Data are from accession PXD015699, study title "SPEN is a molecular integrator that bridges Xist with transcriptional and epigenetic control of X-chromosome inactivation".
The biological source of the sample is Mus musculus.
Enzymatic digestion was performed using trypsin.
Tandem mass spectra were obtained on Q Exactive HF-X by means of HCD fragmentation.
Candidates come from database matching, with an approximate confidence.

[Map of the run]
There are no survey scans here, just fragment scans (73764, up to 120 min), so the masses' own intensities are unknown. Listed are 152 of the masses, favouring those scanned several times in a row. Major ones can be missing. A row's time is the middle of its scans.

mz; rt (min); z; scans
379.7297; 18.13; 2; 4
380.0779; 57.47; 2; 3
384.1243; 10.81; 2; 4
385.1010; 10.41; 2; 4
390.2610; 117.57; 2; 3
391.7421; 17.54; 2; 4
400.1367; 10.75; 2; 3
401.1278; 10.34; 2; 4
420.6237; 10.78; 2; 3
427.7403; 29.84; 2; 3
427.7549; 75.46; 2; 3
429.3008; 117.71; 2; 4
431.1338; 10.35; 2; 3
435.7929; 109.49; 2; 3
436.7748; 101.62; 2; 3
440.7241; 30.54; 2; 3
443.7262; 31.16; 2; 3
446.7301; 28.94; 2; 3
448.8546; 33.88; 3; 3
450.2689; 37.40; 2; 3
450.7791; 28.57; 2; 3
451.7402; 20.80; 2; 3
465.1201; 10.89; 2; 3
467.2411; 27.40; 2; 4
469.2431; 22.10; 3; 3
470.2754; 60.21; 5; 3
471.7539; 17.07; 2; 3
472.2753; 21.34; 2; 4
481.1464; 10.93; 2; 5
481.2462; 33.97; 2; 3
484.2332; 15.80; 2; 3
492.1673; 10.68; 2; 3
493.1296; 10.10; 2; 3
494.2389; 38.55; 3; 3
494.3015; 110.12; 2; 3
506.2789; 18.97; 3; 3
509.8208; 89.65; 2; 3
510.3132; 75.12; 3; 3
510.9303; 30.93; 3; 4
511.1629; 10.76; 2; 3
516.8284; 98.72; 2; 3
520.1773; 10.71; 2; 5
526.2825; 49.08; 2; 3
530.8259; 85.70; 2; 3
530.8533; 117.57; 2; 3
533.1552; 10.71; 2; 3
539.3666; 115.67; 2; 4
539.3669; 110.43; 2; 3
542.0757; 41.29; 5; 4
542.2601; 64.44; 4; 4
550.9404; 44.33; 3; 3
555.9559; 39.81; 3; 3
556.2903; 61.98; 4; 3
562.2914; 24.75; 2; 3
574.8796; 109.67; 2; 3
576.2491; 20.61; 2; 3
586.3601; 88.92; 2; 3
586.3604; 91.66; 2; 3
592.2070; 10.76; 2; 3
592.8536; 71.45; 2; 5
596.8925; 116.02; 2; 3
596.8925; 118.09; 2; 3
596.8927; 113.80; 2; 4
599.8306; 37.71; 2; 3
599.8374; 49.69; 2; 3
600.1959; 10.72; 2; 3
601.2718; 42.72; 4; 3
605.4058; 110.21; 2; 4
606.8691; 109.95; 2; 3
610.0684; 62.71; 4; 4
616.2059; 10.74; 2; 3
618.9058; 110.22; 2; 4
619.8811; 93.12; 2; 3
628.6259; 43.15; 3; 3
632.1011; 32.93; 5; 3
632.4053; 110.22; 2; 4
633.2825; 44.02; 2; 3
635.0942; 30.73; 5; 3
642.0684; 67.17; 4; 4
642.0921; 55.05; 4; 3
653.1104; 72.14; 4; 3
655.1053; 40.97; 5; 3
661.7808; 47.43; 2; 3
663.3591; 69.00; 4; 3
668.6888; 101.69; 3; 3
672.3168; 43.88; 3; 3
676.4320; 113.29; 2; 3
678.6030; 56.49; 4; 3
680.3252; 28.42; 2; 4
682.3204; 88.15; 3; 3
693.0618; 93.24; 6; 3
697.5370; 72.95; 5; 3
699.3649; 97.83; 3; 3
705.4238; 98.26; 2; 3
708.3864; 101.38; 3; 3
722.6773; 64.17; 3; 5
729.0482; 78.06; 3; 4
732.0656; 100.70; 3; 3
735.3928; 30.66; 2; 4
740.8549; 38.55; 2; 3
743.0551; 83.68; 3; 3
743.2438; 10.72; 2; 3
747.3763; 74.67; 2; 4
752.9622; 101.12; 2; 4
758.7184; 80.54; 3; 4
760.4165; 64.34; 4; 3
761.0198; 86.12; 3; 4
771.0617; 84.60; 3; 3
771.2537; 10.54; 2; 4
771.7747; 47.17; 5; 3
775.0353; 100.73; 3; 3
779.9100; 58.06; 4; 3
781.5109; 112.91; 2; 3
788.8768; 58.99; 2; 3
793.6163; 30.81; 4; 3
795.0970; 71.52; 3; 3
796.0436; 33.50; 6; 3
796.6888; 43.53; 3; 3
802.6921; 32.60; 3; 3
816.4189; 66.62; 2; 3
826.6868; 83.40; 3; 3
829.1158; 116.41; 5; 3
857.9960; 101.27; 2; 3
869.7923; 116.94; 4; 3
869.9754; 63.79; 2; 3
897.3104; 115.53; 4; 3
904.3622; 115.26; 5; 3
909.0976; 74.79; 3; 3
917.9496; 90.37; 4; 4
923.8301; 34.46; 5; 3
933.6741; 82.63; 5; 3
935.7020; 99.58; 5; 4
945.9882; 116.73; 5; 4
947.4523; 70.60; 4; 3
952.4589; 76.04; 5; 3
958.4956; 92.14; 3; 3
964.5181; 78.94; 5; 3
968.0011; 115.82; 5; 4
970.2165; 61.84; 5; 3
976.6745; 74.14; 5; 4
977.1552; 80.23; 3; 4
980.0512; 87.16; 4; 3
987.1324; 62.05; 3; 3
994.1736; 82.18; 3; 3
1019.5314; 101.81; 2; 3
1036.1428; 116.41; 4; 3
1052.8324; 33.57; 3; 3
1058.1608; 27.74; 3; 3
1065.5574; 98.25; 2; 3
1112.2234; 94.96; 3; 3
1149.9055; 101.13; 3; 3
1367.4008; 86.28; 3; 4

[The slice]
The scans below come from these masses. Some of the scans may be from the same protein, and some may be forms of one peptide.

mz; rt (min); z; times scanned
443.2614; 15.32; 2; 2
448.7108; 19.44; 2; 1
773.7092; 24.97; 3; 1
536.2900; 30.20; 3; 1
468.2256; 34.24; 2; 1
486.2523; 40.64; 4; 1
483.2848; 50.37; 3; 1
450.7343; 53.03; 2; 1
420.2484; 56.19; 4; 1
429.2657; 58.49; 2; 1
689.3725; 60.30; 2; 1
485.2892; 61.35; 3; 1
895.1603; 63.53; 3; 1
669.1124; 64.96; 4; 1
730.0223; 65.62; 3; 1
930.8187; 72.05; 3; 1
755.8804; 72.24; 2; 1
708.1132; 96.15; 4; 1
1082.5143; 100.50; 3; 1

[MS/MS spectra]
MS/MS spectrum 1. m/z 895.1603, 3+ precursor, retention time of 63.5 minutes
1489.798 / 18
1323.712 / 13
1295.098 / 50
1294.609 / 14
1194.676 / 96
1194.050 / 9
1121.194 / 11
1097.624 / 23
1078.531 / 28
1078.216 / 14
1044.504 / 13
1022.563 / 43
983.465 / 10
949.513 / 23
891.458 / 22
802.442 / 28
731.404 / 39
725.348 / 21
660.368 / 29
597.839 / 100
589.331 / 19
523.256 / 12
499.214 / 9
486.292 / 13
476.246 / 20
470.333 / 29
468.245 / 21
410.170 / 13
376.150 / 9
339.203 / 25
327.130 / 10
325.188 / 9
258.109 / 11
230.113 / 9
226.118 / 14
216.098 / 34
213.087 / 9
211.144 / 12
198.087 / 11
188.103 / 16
Fragment matches: y4 = 470.333, y10 = 1097.624, y11 +P = 1194.676, y11^2 = 597.839, y12 +E = 1323.712, b3 +AAS = 230.113, b11 = 1022.563, b15 = 1489.798, y11-17^2 = 589.331, b4-18 = 325.188, b18-17^2 = 891.458, internal-PL = 211.144, internal-PD = 213.087, internal-QP = 226.118, internal-QE = 258.109, internal-PLQ = 339.203, internal-PLQE = 468.245
Matches: {"AASIKQPPGTAPLQEPPDSSLQPLLK": "60%"}
Source protein: Protein MCM10 homolog (Mcm10, Q0VBD2), if the peptide is right

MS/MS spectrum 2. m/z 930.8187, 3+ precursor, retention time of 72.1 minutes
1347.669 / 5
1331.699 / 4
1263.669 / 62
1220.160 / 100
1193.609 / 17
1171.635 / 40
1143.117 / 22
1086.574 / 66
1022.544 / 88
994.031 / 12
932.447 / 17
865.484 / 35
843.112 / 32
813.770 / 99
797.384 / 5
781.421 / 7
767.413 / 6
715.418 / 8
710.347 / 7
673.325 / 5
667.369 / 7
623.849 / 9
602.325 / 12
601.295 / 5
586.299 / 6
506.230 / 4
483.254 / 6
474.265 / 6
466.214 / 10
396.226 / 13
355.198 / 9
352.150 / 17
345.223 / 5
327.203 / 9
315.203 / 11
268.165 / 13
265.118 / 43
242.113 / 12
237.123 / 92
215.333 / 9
Fragment matches: y3 +VAR = 345.223, y4 +E = 474.265, y5 +Q = 602.325, y6 +L = 715.418, y10 = 1193.609, y13^2 +RIA = 767.413, y15^2 +PV = 865.484, y17^2 +QE = 994.031, y18^2 +G = 1022.544, y19^2 +Q = 1086.574, y20^2 +L = 1143.117, y21^2 +G = 1171.635, y22^2 +P = 1220.160, y22^3 = 813.770, y23^2 +S = 1263.669, b2 +TY = 265.118, b3 +S = 352.150, b5 +PG = 506.230, b9 = 932.447, b6-18 = 601.295, a2 = 237.123, internal-SPG = 242.113, internal-PGL = 268.165, internal-SPGL = 355.198, internal-PGLQ = 396.226
Matches: {"TYSPGLQGQEPVRIASVEYLQEVAR": "99%"}
Source protein: E3 ubiquitin-protein ligase RNF213 (Rnf213, E9Q555)

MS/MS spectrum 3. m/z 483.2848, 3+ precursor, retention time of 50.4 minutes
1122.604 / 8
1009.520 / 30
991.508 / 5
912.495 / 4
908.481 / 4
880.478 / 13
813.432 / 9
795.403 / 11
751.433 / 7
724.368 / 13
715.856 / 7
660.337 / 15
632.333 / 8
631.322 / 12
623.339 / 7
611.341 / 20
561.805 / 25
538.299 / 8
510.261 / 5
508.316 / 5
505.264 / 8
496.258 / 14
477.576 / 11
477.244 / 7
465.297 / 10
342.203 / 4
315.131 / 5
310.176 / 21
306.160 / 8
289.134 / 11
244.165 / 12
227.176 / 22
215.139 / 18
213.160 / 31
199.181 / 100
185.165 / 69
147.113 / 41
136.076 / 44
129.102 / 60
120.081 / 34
Fragment matches: y1 +K = 147.113, y2 +Y = 310.176, y4 +VV = 508.316, y5 +D = 623.339, y6 +K = 751.433, y7 +E = 880.478, y8 +E = 1009.520, y8^2 = 505.264, y9 +I = 1122.604, y9^2 = 561.805, y10^2 +V = 611.341, b2 +LI = 227.176, y1-18 = 129.102, y8-18 = 991.508, y8-18^2 = 496.258, a2 = 199.181, internal-IV-28 = 185.165, internal-IV = 213.160, internal-VIE = 342.203, imm. Y = 136.076
Matches: {"LIVIEEKDVVYK": "99%"}
Source protein: E3 ubiquitin-protein ligase RNF213 (Rnf213, E9Q555)

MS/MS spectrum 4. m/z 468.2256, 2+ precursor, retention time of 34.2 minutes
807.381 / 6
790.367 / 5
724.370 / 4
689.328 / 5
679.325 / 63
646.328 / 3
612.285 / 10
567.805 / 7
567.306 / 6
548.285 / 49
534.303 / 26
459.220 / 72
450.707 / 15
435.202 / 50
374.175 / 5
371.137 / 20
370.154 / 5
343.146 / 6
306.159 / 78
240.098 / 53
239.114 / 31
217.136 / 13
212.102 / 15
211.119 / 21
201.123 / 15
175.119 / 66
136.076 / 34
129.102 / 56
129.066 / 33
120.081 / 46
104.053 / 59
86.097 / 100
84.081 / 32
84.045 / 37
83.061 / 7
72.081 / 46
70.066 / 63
Fragment matches: y1 +R = 175.119, y2 +M = 306.159, y3 +E = 435.202, y4 +L = 548.285, y5 +M = 679.325, y6 +Q = 807.381, b2-18 = 239.114, b2-17 = 240.098, b3-18 = 370.154, b3-17 = 371.137, b5-18 = 612.285, p-18^2 = 459.220, internal-MLE = 374.175, imm. E-18 = 84.045, imm. L/I = 86.097, imm. M = 104.053
Matches: {"QQMLEMR": "99%"}
Source protein: Protein MCM10 homolog (Mcm10, Q0VBD2)

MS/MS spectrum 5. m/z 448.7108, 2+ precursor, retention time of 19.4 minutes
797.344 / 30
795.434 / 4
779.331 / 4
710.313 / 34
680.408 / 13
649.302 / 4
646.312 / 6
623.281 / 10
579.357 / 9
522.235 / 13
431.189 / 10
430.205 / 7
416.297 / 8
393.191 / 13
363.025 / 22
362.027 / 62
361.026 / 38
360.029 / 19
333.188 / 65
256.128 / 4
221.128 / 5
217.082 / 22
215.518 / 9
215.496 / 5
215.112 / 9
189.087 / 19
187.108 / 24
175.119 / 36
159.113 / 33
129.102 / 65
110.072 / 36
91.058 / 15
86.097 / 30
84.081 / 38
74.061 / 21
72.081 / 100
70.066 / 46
Fragment matches: y1 +R = 175.119, y3 +MS = 393.191, y4 +E = 522.235, y5 +T = 623.281, y6 +S = 710.313, y7 +S = 797.344, b2 +VS = 187.108, y7-18 = 779.331, b3-18 = 256.128, a2 = 159.113, imm. V = 72.081, imm. T = 74.061
Matches: {"VSSTEMSR": "99%"}
Source protein: Protein MCM10 homolog (Mcm10, Q0VBD2)

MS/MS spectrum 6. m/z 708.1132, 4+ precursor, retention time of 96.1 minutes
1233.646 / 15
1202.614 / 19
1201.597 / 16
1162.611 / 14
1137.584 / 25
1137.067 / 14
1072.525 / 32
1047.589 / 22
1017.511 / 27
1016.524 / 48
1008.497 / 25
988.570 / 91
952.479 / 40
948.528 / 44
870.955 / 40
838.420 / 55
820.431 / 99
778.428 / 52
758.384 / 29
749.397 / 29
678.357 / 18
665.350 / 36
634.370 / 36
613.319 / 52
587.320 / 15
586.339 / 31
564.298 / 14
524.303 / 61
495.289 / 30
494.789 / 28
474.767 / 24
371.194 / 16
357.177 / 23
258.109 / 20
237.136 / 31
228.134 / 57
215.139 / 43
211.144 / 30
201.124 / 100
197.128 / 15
Fragment matches: y5 = 634.370, y6 +D = 749.397, y7 +A = 820.431, y8 +K = 948.528, y8^2 = 474.767, y9 +V = 1047.589, y9^2 = 524.303, y10 +D = 1162.611, y11 +A = 1233.646, y16^2 = 952.479, y17^2 +Q = 1016.524, y19^2 +LQ = 1137.067, y19^3 = 758.384, y20^2 +E = 1201.597, b2 +SI = 201.124, internal-VQ = 228.134, internal-QE = 258.109, internal-VQE = 357.177, internal-QEL = 371.194
Matches: {"SIVQELQQWAHEFADVKADQFIAR": "99%"}
Source protein: E3 ubiquitin-protein ligase RNF213 (Rnf213, E9Q555)

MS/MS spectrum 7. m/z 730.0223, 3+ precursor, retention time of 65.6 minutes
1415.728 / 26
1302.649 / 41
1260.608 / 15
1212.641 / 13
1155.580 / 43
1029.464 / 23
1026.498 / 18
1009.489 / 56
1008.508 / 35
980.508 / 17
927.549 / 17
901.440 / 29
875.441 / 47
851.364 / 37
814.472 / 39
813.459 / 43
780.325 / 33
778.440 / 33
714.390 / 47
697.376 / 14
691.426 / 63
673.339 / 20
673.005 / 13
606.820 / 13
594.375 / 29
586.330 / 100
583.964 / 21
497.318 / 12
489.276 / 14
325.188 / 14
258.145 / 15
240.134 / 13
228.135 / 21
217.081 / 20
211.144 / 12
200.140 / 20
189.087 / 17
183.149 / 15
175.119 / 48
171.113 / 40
Fragment matches: y4 = 497.318, y5 +P = 594.375, y6 +P = 691.426, y9 +DDS = 1008.508, y10 +F = 1155.580, y11 +F = 1302.649, y12 +L = 1415.728, y16^2 = 901.440, y18^2 +SE = 1009.489, b2 +GI = 171.113, b3 +S = 258.145, b3-18 = 240.134
Matches: {"GISEGDDVLFFDDSPPPRPK": "99%"}
Source protein: Protein MCM10 homolog (Mcm10, Q0VBD2)

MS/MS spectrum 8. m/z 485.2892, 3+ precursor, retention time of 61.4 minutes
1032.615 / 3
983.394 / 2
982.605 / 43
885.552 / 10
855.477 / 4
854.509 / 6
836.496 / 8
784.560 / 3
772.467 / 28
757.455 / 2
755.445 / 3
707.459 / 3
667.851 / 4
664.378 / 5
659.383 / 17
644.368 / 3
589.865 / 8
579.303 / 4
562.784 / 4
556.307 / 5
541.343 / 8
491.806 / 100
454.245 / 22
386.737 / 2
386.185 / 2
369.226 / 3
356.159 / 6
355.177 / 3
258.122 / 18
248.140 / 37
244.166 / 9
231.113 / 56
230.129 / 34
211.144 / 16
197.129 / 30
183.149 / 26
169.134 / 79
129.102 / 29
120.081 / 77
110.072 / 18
Fragment matches: y5 = 659.383, y6 +I = 772.467, y6^2 = 386.737, y7 +L = 885.552, y8 +P = 982.605, y8^2 = 491.806, y9^2 +V = 541.343, y1-18 = 129.102, y6-17 = 755.445, b2-18 = 258.122, b3-18 = 355.177, b3-17 = 356.159, b4-18 = 454.245, b6-18 = 664.378, a2 = 248.140, internal-PV-28 = 169.134, internal-PL-28 = 183.149, internal-PV = 197.129, internal-PL = 211.144, internal-PLINRL = 707.459, imm. F = 120.081
Matches: {"QFPVPLINRLEK": "99%"}
Source protein: E3 ubiquitin-protein ligase RNF213 (Rnf213, E9Q555)

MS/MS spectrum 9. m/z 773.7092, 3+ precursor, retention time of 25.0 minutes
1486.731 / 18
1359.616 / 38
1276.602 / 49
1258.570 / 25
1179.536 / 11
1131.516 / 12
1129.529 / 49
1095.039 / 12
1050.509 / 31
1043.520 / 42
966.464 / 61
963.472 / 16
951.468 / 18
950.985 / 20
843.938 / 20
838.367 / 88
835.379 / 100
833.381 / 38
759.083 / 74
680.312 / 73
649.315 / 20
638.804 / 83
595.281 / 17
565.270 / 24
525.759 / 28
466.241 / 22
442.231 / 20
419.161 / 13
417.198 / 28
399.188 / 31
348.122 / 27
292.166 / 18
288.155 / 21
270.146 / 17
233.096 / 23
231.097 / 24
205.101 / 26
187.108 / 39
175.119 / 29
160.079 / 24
Fragment matches: y6 = 649.315, y8 +GE = 835.379, y9 +K = 963.472, y10 +S = 1050.509, y10^2 = 525.759, y11 +E = 1179.536, y12 +P = 1276.602, y12^2 = 638.804, y14 +PL = 1486.731, y18^2 = 950.985, b2 +MT = 233.096, b3 +D = 348.122, b4 +A = 419.161, b8 = 833.381, b8^2 = 417.198, b10 +PL = 1043.520, a2 = 205.101, internal-ET = 231.097, internal-PESK = 442.231
Matches: {"MTDASQKAPLPESKGETSGQEK": "90%"}
Source protein: E3 ubiquitin-protein ligase RNF213 (Rnf213, E9Q555)
Likely also present: SVTEYKNEEYQR, charge 2, m/z 773.36; its peaks: y1 = 175.119, b2 = 187.108, b3 = 288.155, y3 = 466.241, y4 = 595.281, y6 = 838.367, y7 = 966.464, y8 = 1129.529, y9 = 1258.570, y10 = 1359.616

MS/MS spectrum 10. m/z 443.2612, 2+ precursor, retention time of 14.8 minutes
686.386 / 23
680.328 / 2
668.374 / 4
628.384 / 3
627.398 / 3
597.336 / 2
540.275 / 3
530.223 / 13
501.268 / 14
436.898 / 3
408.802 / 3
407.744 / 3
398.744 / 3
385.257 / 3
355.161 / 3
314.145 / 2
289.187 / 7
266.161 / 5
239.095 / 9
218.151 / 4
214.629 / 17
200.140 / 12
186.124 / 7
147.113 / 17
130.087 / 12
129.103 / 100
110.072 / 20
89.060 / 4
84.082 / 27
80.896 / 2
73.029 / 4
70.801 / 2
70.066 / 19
Fragment matches: y1 +K = 147.113, y2 +A = 218.151, y3 +A = 289.187, y5 +PD = 501.268, y7 +GK = 686.386, y8^2 +K = 407.744, b2 +AK = 200.140, b4 +GK = 385.257, b6 +PD = 597.336, b7 +A = 668.374, y1-18 = 129.103, y1-17 = 130.087, internal-PDAA = 355.161, imm. P = 70.066, imm. K-17 = 84.082
Matches: {"AKGKPDAAK": "99%"}
Source protein: High mobility group protein B1 (Hmgb1, P63158)

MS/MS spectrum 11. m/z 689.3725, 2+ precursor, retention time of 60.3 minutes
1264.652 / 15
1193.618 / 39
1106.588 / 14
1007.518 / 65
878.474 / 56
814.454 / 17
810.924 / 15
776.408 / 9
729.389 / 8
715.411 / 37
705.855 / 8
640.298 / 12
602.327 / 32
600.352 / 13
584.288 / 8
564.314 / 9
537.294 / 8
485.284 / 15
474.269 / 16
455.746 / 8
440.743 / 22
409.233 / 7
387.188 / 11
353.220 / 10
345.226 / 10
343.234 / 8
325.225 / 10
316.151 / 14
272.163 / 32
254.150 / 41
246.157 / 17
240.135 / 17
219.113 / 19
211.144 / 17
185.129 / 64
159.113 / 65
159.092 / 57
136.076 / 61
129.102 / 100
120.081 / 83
Against scan 2, the neutral mass is about 1412.70 Da lighter. Shared peaks include scan 2's y3, y4, y5, y6 and y10.
Fragment matches: y2 +AR = 246.157, y3 +V = 345.226, y4 +E = 474.269, y5 +Q = 602.327, y6 +L = 715.411, y7 +Y = 878.474, y8 +E = 1007.518, y9 +V = 1106.588, y10 +S = 1193.618, y11 +A = 1264.652, b2 +IA = 185.129, b3 +S = 272.163, b3-18 = 254.150, b4-18 = 353.220, internal-SVE = 316.151, internal-ASVE = 387.188, imm. Y = 136.076
Matches: {"IASVEYLQEVAR": "99%"}
Source protein: E3 ubiquitin-protein ligase RNF213 (Rnf213, E9Q555)

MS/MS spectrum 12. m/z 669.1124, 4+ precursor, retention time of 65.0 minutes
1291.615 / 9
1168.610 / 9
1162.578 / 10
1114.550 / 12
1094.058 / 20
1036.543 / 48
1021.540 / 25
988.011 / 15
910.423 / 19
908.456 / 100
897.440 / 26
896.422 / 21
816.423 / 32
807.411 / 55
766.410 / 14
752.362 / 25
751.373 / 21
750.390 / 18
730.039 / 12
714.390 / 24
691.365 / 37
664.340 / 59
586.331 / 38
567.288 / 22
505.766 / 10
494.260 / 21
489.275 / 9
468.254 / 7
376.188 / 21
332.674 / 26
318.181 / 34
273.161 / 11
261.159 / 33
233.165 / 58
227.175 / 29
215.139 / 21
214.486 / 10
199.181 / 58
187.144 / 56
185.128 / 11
Fragment matches: y4 = 494.260, y7 +SGN = 752.362, y18^2 = 988.011, y19^2 +P = 1036.543, y19^3 = 691.365, y20^2 +D = 1094.058, y22^3 +FL = 816.423, b2 +IL = 227.175, a2 = 199.181, internal-FLD = 376.188, internal-LFLD = 489.275
Matches: {"ILFLDPSGKVRPEIINESGNPSYK": "90%"}
Source protein: Thioredoxin domain-containing protein 12 (Txndc12, Q9CQU0)
Likely also present: VAFITGGGSGIGFR, charge 2, m/z 669.86; its peaks: b3 = 318.181, y8 = 750.390, y9 = 807.411, y10 = 908.456, y11 = 1021.540, y12 = 1168.610

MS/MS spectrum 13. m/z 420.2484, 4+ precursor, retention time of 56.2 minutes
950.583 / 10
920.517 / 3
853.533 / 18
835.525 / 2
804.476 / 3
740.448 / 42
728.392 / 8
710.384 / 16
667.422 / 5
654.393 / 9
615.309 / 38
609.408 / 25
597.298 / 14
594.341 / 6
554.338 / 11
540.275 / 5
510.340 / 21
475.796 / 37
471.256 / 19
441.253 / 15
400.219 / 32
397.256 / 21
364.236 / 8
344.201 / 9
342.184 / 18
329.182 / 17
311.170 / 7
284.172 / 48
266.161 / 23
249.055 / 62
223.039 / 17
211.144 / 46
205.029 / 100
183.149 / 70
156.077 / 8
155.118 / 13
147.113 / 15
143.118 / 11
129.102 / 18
Fragment matches: y1 +K = 147.113, y2 +H = 284.172, y3 +I = 397.256, y4 +I = 510.340, y5 +V = 609.408, y6 +M = 740.448, y7 +L = 853.533, y8 +P = 950.583, y8^2 = 475.796, b3 +KEA = 329.182, b4 +A = 400.219, b5 +A = 471.256, b7 +SG = 615.309, b8 +L = 728.392, y1-18 = 129.102, y2-18 = 266.161, b3-18 = 311.170, b6-18 = 540.275, b7-18 = 597.298, b8-18 = 710.384, b10-18 = 920.517, internal-LP-28 = 183.149, internal-LP = 211.144, internal-PLM = 342.184, internal-LMV = 344.201, internal-IIH = 364.236, internal-PLMV = 441.253, internal-PLMVI = 554.338, internal-PLMVII = 667.422
Matches: {"KEAAASGLPLMVIIHK": "99%"}
Source protein: Thioredoxin domain-containing protein 12 (Txndc12, Q9CQU0)

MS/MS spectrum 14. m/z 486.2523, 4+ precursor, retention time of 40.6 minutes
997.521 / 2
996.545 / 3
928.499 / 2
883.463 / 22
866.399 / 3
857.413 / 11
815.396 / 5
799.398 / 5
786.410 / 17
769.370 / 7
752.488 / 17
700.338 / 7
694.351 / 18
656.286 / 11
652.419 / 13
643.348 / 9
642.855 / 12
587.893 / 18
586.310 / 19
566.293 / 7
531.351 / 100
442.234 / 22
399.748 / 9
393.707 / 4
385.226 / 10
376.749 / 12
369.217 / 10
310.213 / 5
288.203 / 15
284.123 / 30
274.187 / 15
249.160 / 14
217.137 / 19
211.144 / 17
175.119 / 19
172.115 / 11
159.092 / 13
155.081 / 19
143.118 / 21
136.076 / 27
Fragment matches: y1 +R = 175.119, y6 = 786.410, y6^2 = 393.707, y7 +P = 883.463, y7^2 = 442.234, y8 +L = 996.545, a2 = 217.137, imm. W = 159.092
Matches: {"MLGNEWSKLPPEEKQR": "90%"}
Source protein: High mobility group protein 20A (Hmg20a, Q9DC33)

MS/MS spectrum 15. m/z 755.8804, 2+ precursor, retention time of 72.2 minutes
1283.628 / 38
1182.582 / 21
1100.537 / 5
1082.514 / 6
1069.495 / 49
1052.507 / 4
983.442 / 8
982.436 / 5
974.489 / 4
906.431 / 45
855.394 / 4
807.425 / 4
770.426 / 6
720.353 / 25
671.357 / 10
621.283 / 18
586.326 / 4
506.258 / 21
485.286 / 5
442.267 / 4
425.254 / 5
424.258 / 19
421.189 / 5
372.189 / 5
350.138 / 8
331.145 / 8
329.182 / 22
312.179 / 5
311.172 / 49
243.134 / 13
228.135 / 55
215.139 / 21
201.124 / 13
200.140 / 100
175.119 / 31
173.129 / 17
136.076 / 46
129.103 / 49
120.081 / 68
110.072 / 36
Fragment matches: y1 +R = 175.119, y4 +TTE = 506.258, y5 +D = 621.283, y6 +V = 720.353, y7 +W = 906.431, y8 +Y = 1069.495, y9 +L = 1182.582, y10 +T = 1283.628, b2 +NI = 228.135, b3 +T = 329.182, b4 +L = 442.267, b3-18 = 311.172, b4-18 = 424.258, a2 = 200.140, internal-IT = 215.139, imm. Y = 136.076
Matches: {"NITLYWVDTTER": "99%"}
Source protein: Treslin (Ticrr, Q8BQ33)

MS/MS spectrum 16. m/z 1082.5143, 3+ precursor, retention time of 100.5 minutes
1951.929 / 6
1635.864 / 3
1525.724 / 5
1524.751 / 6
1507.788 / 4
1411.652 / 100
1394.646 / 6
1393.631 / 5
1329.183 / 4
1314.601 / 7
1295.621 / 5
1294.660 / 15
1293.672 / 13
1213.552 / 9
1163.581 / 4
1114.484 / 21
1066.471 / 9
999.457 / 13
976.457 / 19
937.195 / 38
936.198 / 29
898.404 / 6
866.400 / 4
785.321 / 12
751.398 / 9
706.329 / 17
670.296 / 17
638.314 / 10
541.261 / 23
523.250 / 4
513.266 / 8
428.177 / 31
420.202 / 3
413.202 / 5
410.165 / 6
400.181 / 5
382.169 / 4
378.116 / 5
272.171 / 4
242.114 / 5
Fragment matches: y3 +MNR = 420.202, y5 +SY = 670.296, y6 +D = 785.321, y7 +I = 898.404, y8 +T = 999.457, y9 +D = 1114.484, y10 +V = 1213.552, y11 +T = 1314.601, y12 +P = 1411.652, y12^2 = 706.329, y18^2 = 976.457, b8 = 866.400, y12-18 = 1393.631, b10-18 = 1066.471, internal-PGS = 242.114, internal-PTVD = 413.202, internal-PGSGE = 428.177, internal-PGSGEI = 541.261, y12-18+i = 1394.646
Matches: {"QMLTSSFASMPLPGSGEIPTVDTIDSYMNR": "90%"}
Source protein: High mobility group protein 20A (Hmg20a, Q9DC33)

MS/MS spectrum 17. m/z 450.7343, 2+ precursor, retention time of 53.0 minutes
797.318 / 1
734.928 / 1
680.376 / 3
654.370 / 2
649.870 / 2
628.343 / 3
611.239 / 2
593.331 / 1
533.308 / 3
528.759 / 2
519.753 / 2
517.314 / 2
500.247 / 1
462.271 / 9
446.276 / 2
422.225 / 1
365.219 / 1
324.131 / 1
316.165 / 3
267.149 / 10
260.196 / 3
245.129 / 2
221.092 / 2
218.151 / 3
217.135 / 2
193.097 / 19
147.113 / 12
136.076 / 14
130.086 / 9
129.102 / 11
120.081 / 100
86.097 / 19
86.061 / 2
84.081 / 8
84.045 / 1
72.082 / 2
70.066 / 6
Fragment matches: y1 +K = 147.113, y2 +A = 218.151, y3 +F = 365.219, y4 +P = 462.271, y5 +A = 533.308, y6 +F = 680.376, y7^2 +Y = 422.225, b2 +GY = 221.092, y1-18 = 129.102, y1-17 = 130.086, a2 = 193.097, internal-PF-28 = 217.135, internal-PF = 245.129, internal-FAP = 316.165, imm. P = 70.066, imm. K-17 = 84.081, imm. F = 120.081, imm. Y = 136.076
Matches: {"GYFAPFAK": "99%"}
Source protein: E3 ubiquitin-protein ligase RNF213 (Rnf213, E9Q555)

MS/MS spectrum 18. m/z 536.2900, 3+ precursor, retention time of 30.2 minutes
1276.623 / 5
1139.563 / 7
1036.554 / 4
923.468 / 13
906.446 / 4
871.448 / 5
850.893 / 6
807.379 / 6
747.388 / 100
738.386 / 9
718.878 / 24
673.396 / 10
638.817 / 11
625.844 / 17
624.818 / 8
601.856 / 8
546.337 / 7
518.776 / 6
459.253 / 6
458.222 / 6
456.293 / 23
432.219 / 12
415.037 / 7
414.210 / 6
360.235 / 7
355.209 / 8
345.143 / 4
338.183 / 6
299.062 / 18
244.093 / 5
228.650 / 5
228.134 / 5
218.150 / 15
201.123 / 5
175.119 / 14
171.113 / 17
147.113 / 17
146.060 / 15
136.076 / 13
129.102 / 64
Fragment matches: y1 +K = 147.113, y2 +A = 218.150, y3 +H = 355.209, y8 = 923.468, y9 +L = 1036.554, y9^2 = 518.776, y11^2 +TL = 625.844, y13^2 +GE = 718.878, y14^2 +G = 747.388, b2 +IG = 171.113, b3 +G = 228.134, b5 +ET = 458.222, y1-18 = 129.102, y2-17 = 201.123, y3-17 = 338.183, y8-17 = 906.446, y14-18^2 = 738.386, internal-GGE = 244.093, internal-GGET = 345.143
Matches: {"IGGETLLPRGEEHAK": "99%"}
Source protein: Protein MCM10 homolog (Mcm10, Q0VBD2)

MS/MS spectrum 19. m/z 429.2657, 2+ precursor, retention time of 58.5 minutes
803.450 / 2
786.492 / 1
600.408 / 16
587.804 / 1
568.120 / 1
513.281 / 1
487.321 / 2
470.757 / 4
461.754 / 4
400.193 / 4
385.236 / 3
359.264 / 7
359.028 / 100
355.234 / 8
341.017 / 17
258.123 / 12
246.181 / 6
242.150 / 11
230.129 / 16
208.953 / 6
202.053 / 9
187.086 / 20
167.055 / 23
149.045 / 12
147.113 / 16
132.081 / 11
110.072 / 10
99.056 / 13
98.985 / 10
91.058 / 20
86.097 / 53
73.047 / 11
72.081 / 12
Fragment matches: y1 +K = 147.113, y2 +V = 246.181, y3 +L = 359.264, y4 +Q = 487.321, y5 +L = 600.408, y6 +W = 786.492, b2 +AW = 258.123, y6-17^2 = 385.236, a2 = 230.129, internal-LQL = 355.234, imm. V = 72.081, imm. L/I = 86.097
Matches: {"AWLQLVK": "99%"}
Source protein: E3 ubiquitin-protein ligase RNF213 (Rnf213, E9Q555)

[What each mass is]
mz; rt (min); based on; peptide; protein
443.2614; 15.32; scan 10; AKGKPDAAK; Hmgb1
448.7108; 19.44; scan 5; VSSTEMSR; Mcm10
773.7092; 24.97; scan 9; MTDASQKAPLPESKGETSGQEK; Rnf213
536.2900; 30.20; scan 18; IGGETLLPRGEEHAK; Mcm10
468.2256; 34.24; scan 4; QQMLEMR; Mcm10
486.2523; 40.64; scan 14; MLGNEWSKLPPEEKQR; Hmg20a
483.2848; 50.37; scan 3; LIVIEEKDVVYK; Rnf213
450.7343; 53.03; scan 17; GYFAPFAK; Rnf213
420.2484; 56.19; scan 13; KEAAASGLPLMVIIHK; Txndc12
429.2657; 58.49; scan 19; AWLQLVK; Rnf213
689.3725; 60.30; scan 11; IASVEYLQEVAR; Rnf213
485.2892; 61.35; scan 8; QFPVPLINRLEK; Rnf213
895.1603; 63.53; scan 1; AASIKQPPGTAPLQEPPDSSLQPLLK (uncertain); Mcm10, if the peptide is right
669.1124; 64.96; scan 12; ILFLDPSGKVRPEIINESGNPSYK; Txndc12
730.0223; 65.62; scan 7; GISEGDDVLFFDDSPPPRPK; Mcm10
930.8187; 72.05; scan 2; TYSPGLQGQEPVRIASVEYLQEVAR; Rnf213
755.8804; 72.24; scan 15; NITLYWVDTTER; Ticrr
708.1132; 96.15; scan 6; SIVQELQQWAHEFADVKADQFIAR; Rnf213
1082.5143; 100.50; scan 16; QMLTSSFASMPLPGSGEIPTVDTIDSYMNR; Hmg20a

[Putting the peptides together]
- Scans 2, 3, 6, 8, 9, 11, 17 and 19: 8 peptides of E3 ubiquitin-protein ligase RNF213 (Rnf213, E9Q555). These scans cover residues 221-242, 2891-2898, 3107-3130, 3145-3168, 3831-3837 and 4156-4180 of its 5148 residues.
- Scans 4, 5, 7 and 18: 4 peptides of Protein MCM10 homolog (Mcm10, Q0VBD2). These scans cover residues 276-283, 579-585, 643-662 and 865-879 of its 885 residues. Scan 1 may belong here too.
- Scans 12 and 13: 2 peptides of Thioredoxin domain-containing protein 12 (Txndc12, Q9CQU0). These scans cover residues 46-61 and 113-136 of its 170 residues.
- Scans 14 and 16: 2 peptides of High mobility group protein 20A (Hmg20a, Q9DC33). These scans cover residues 135-150 and 289-318 of its 346 residues.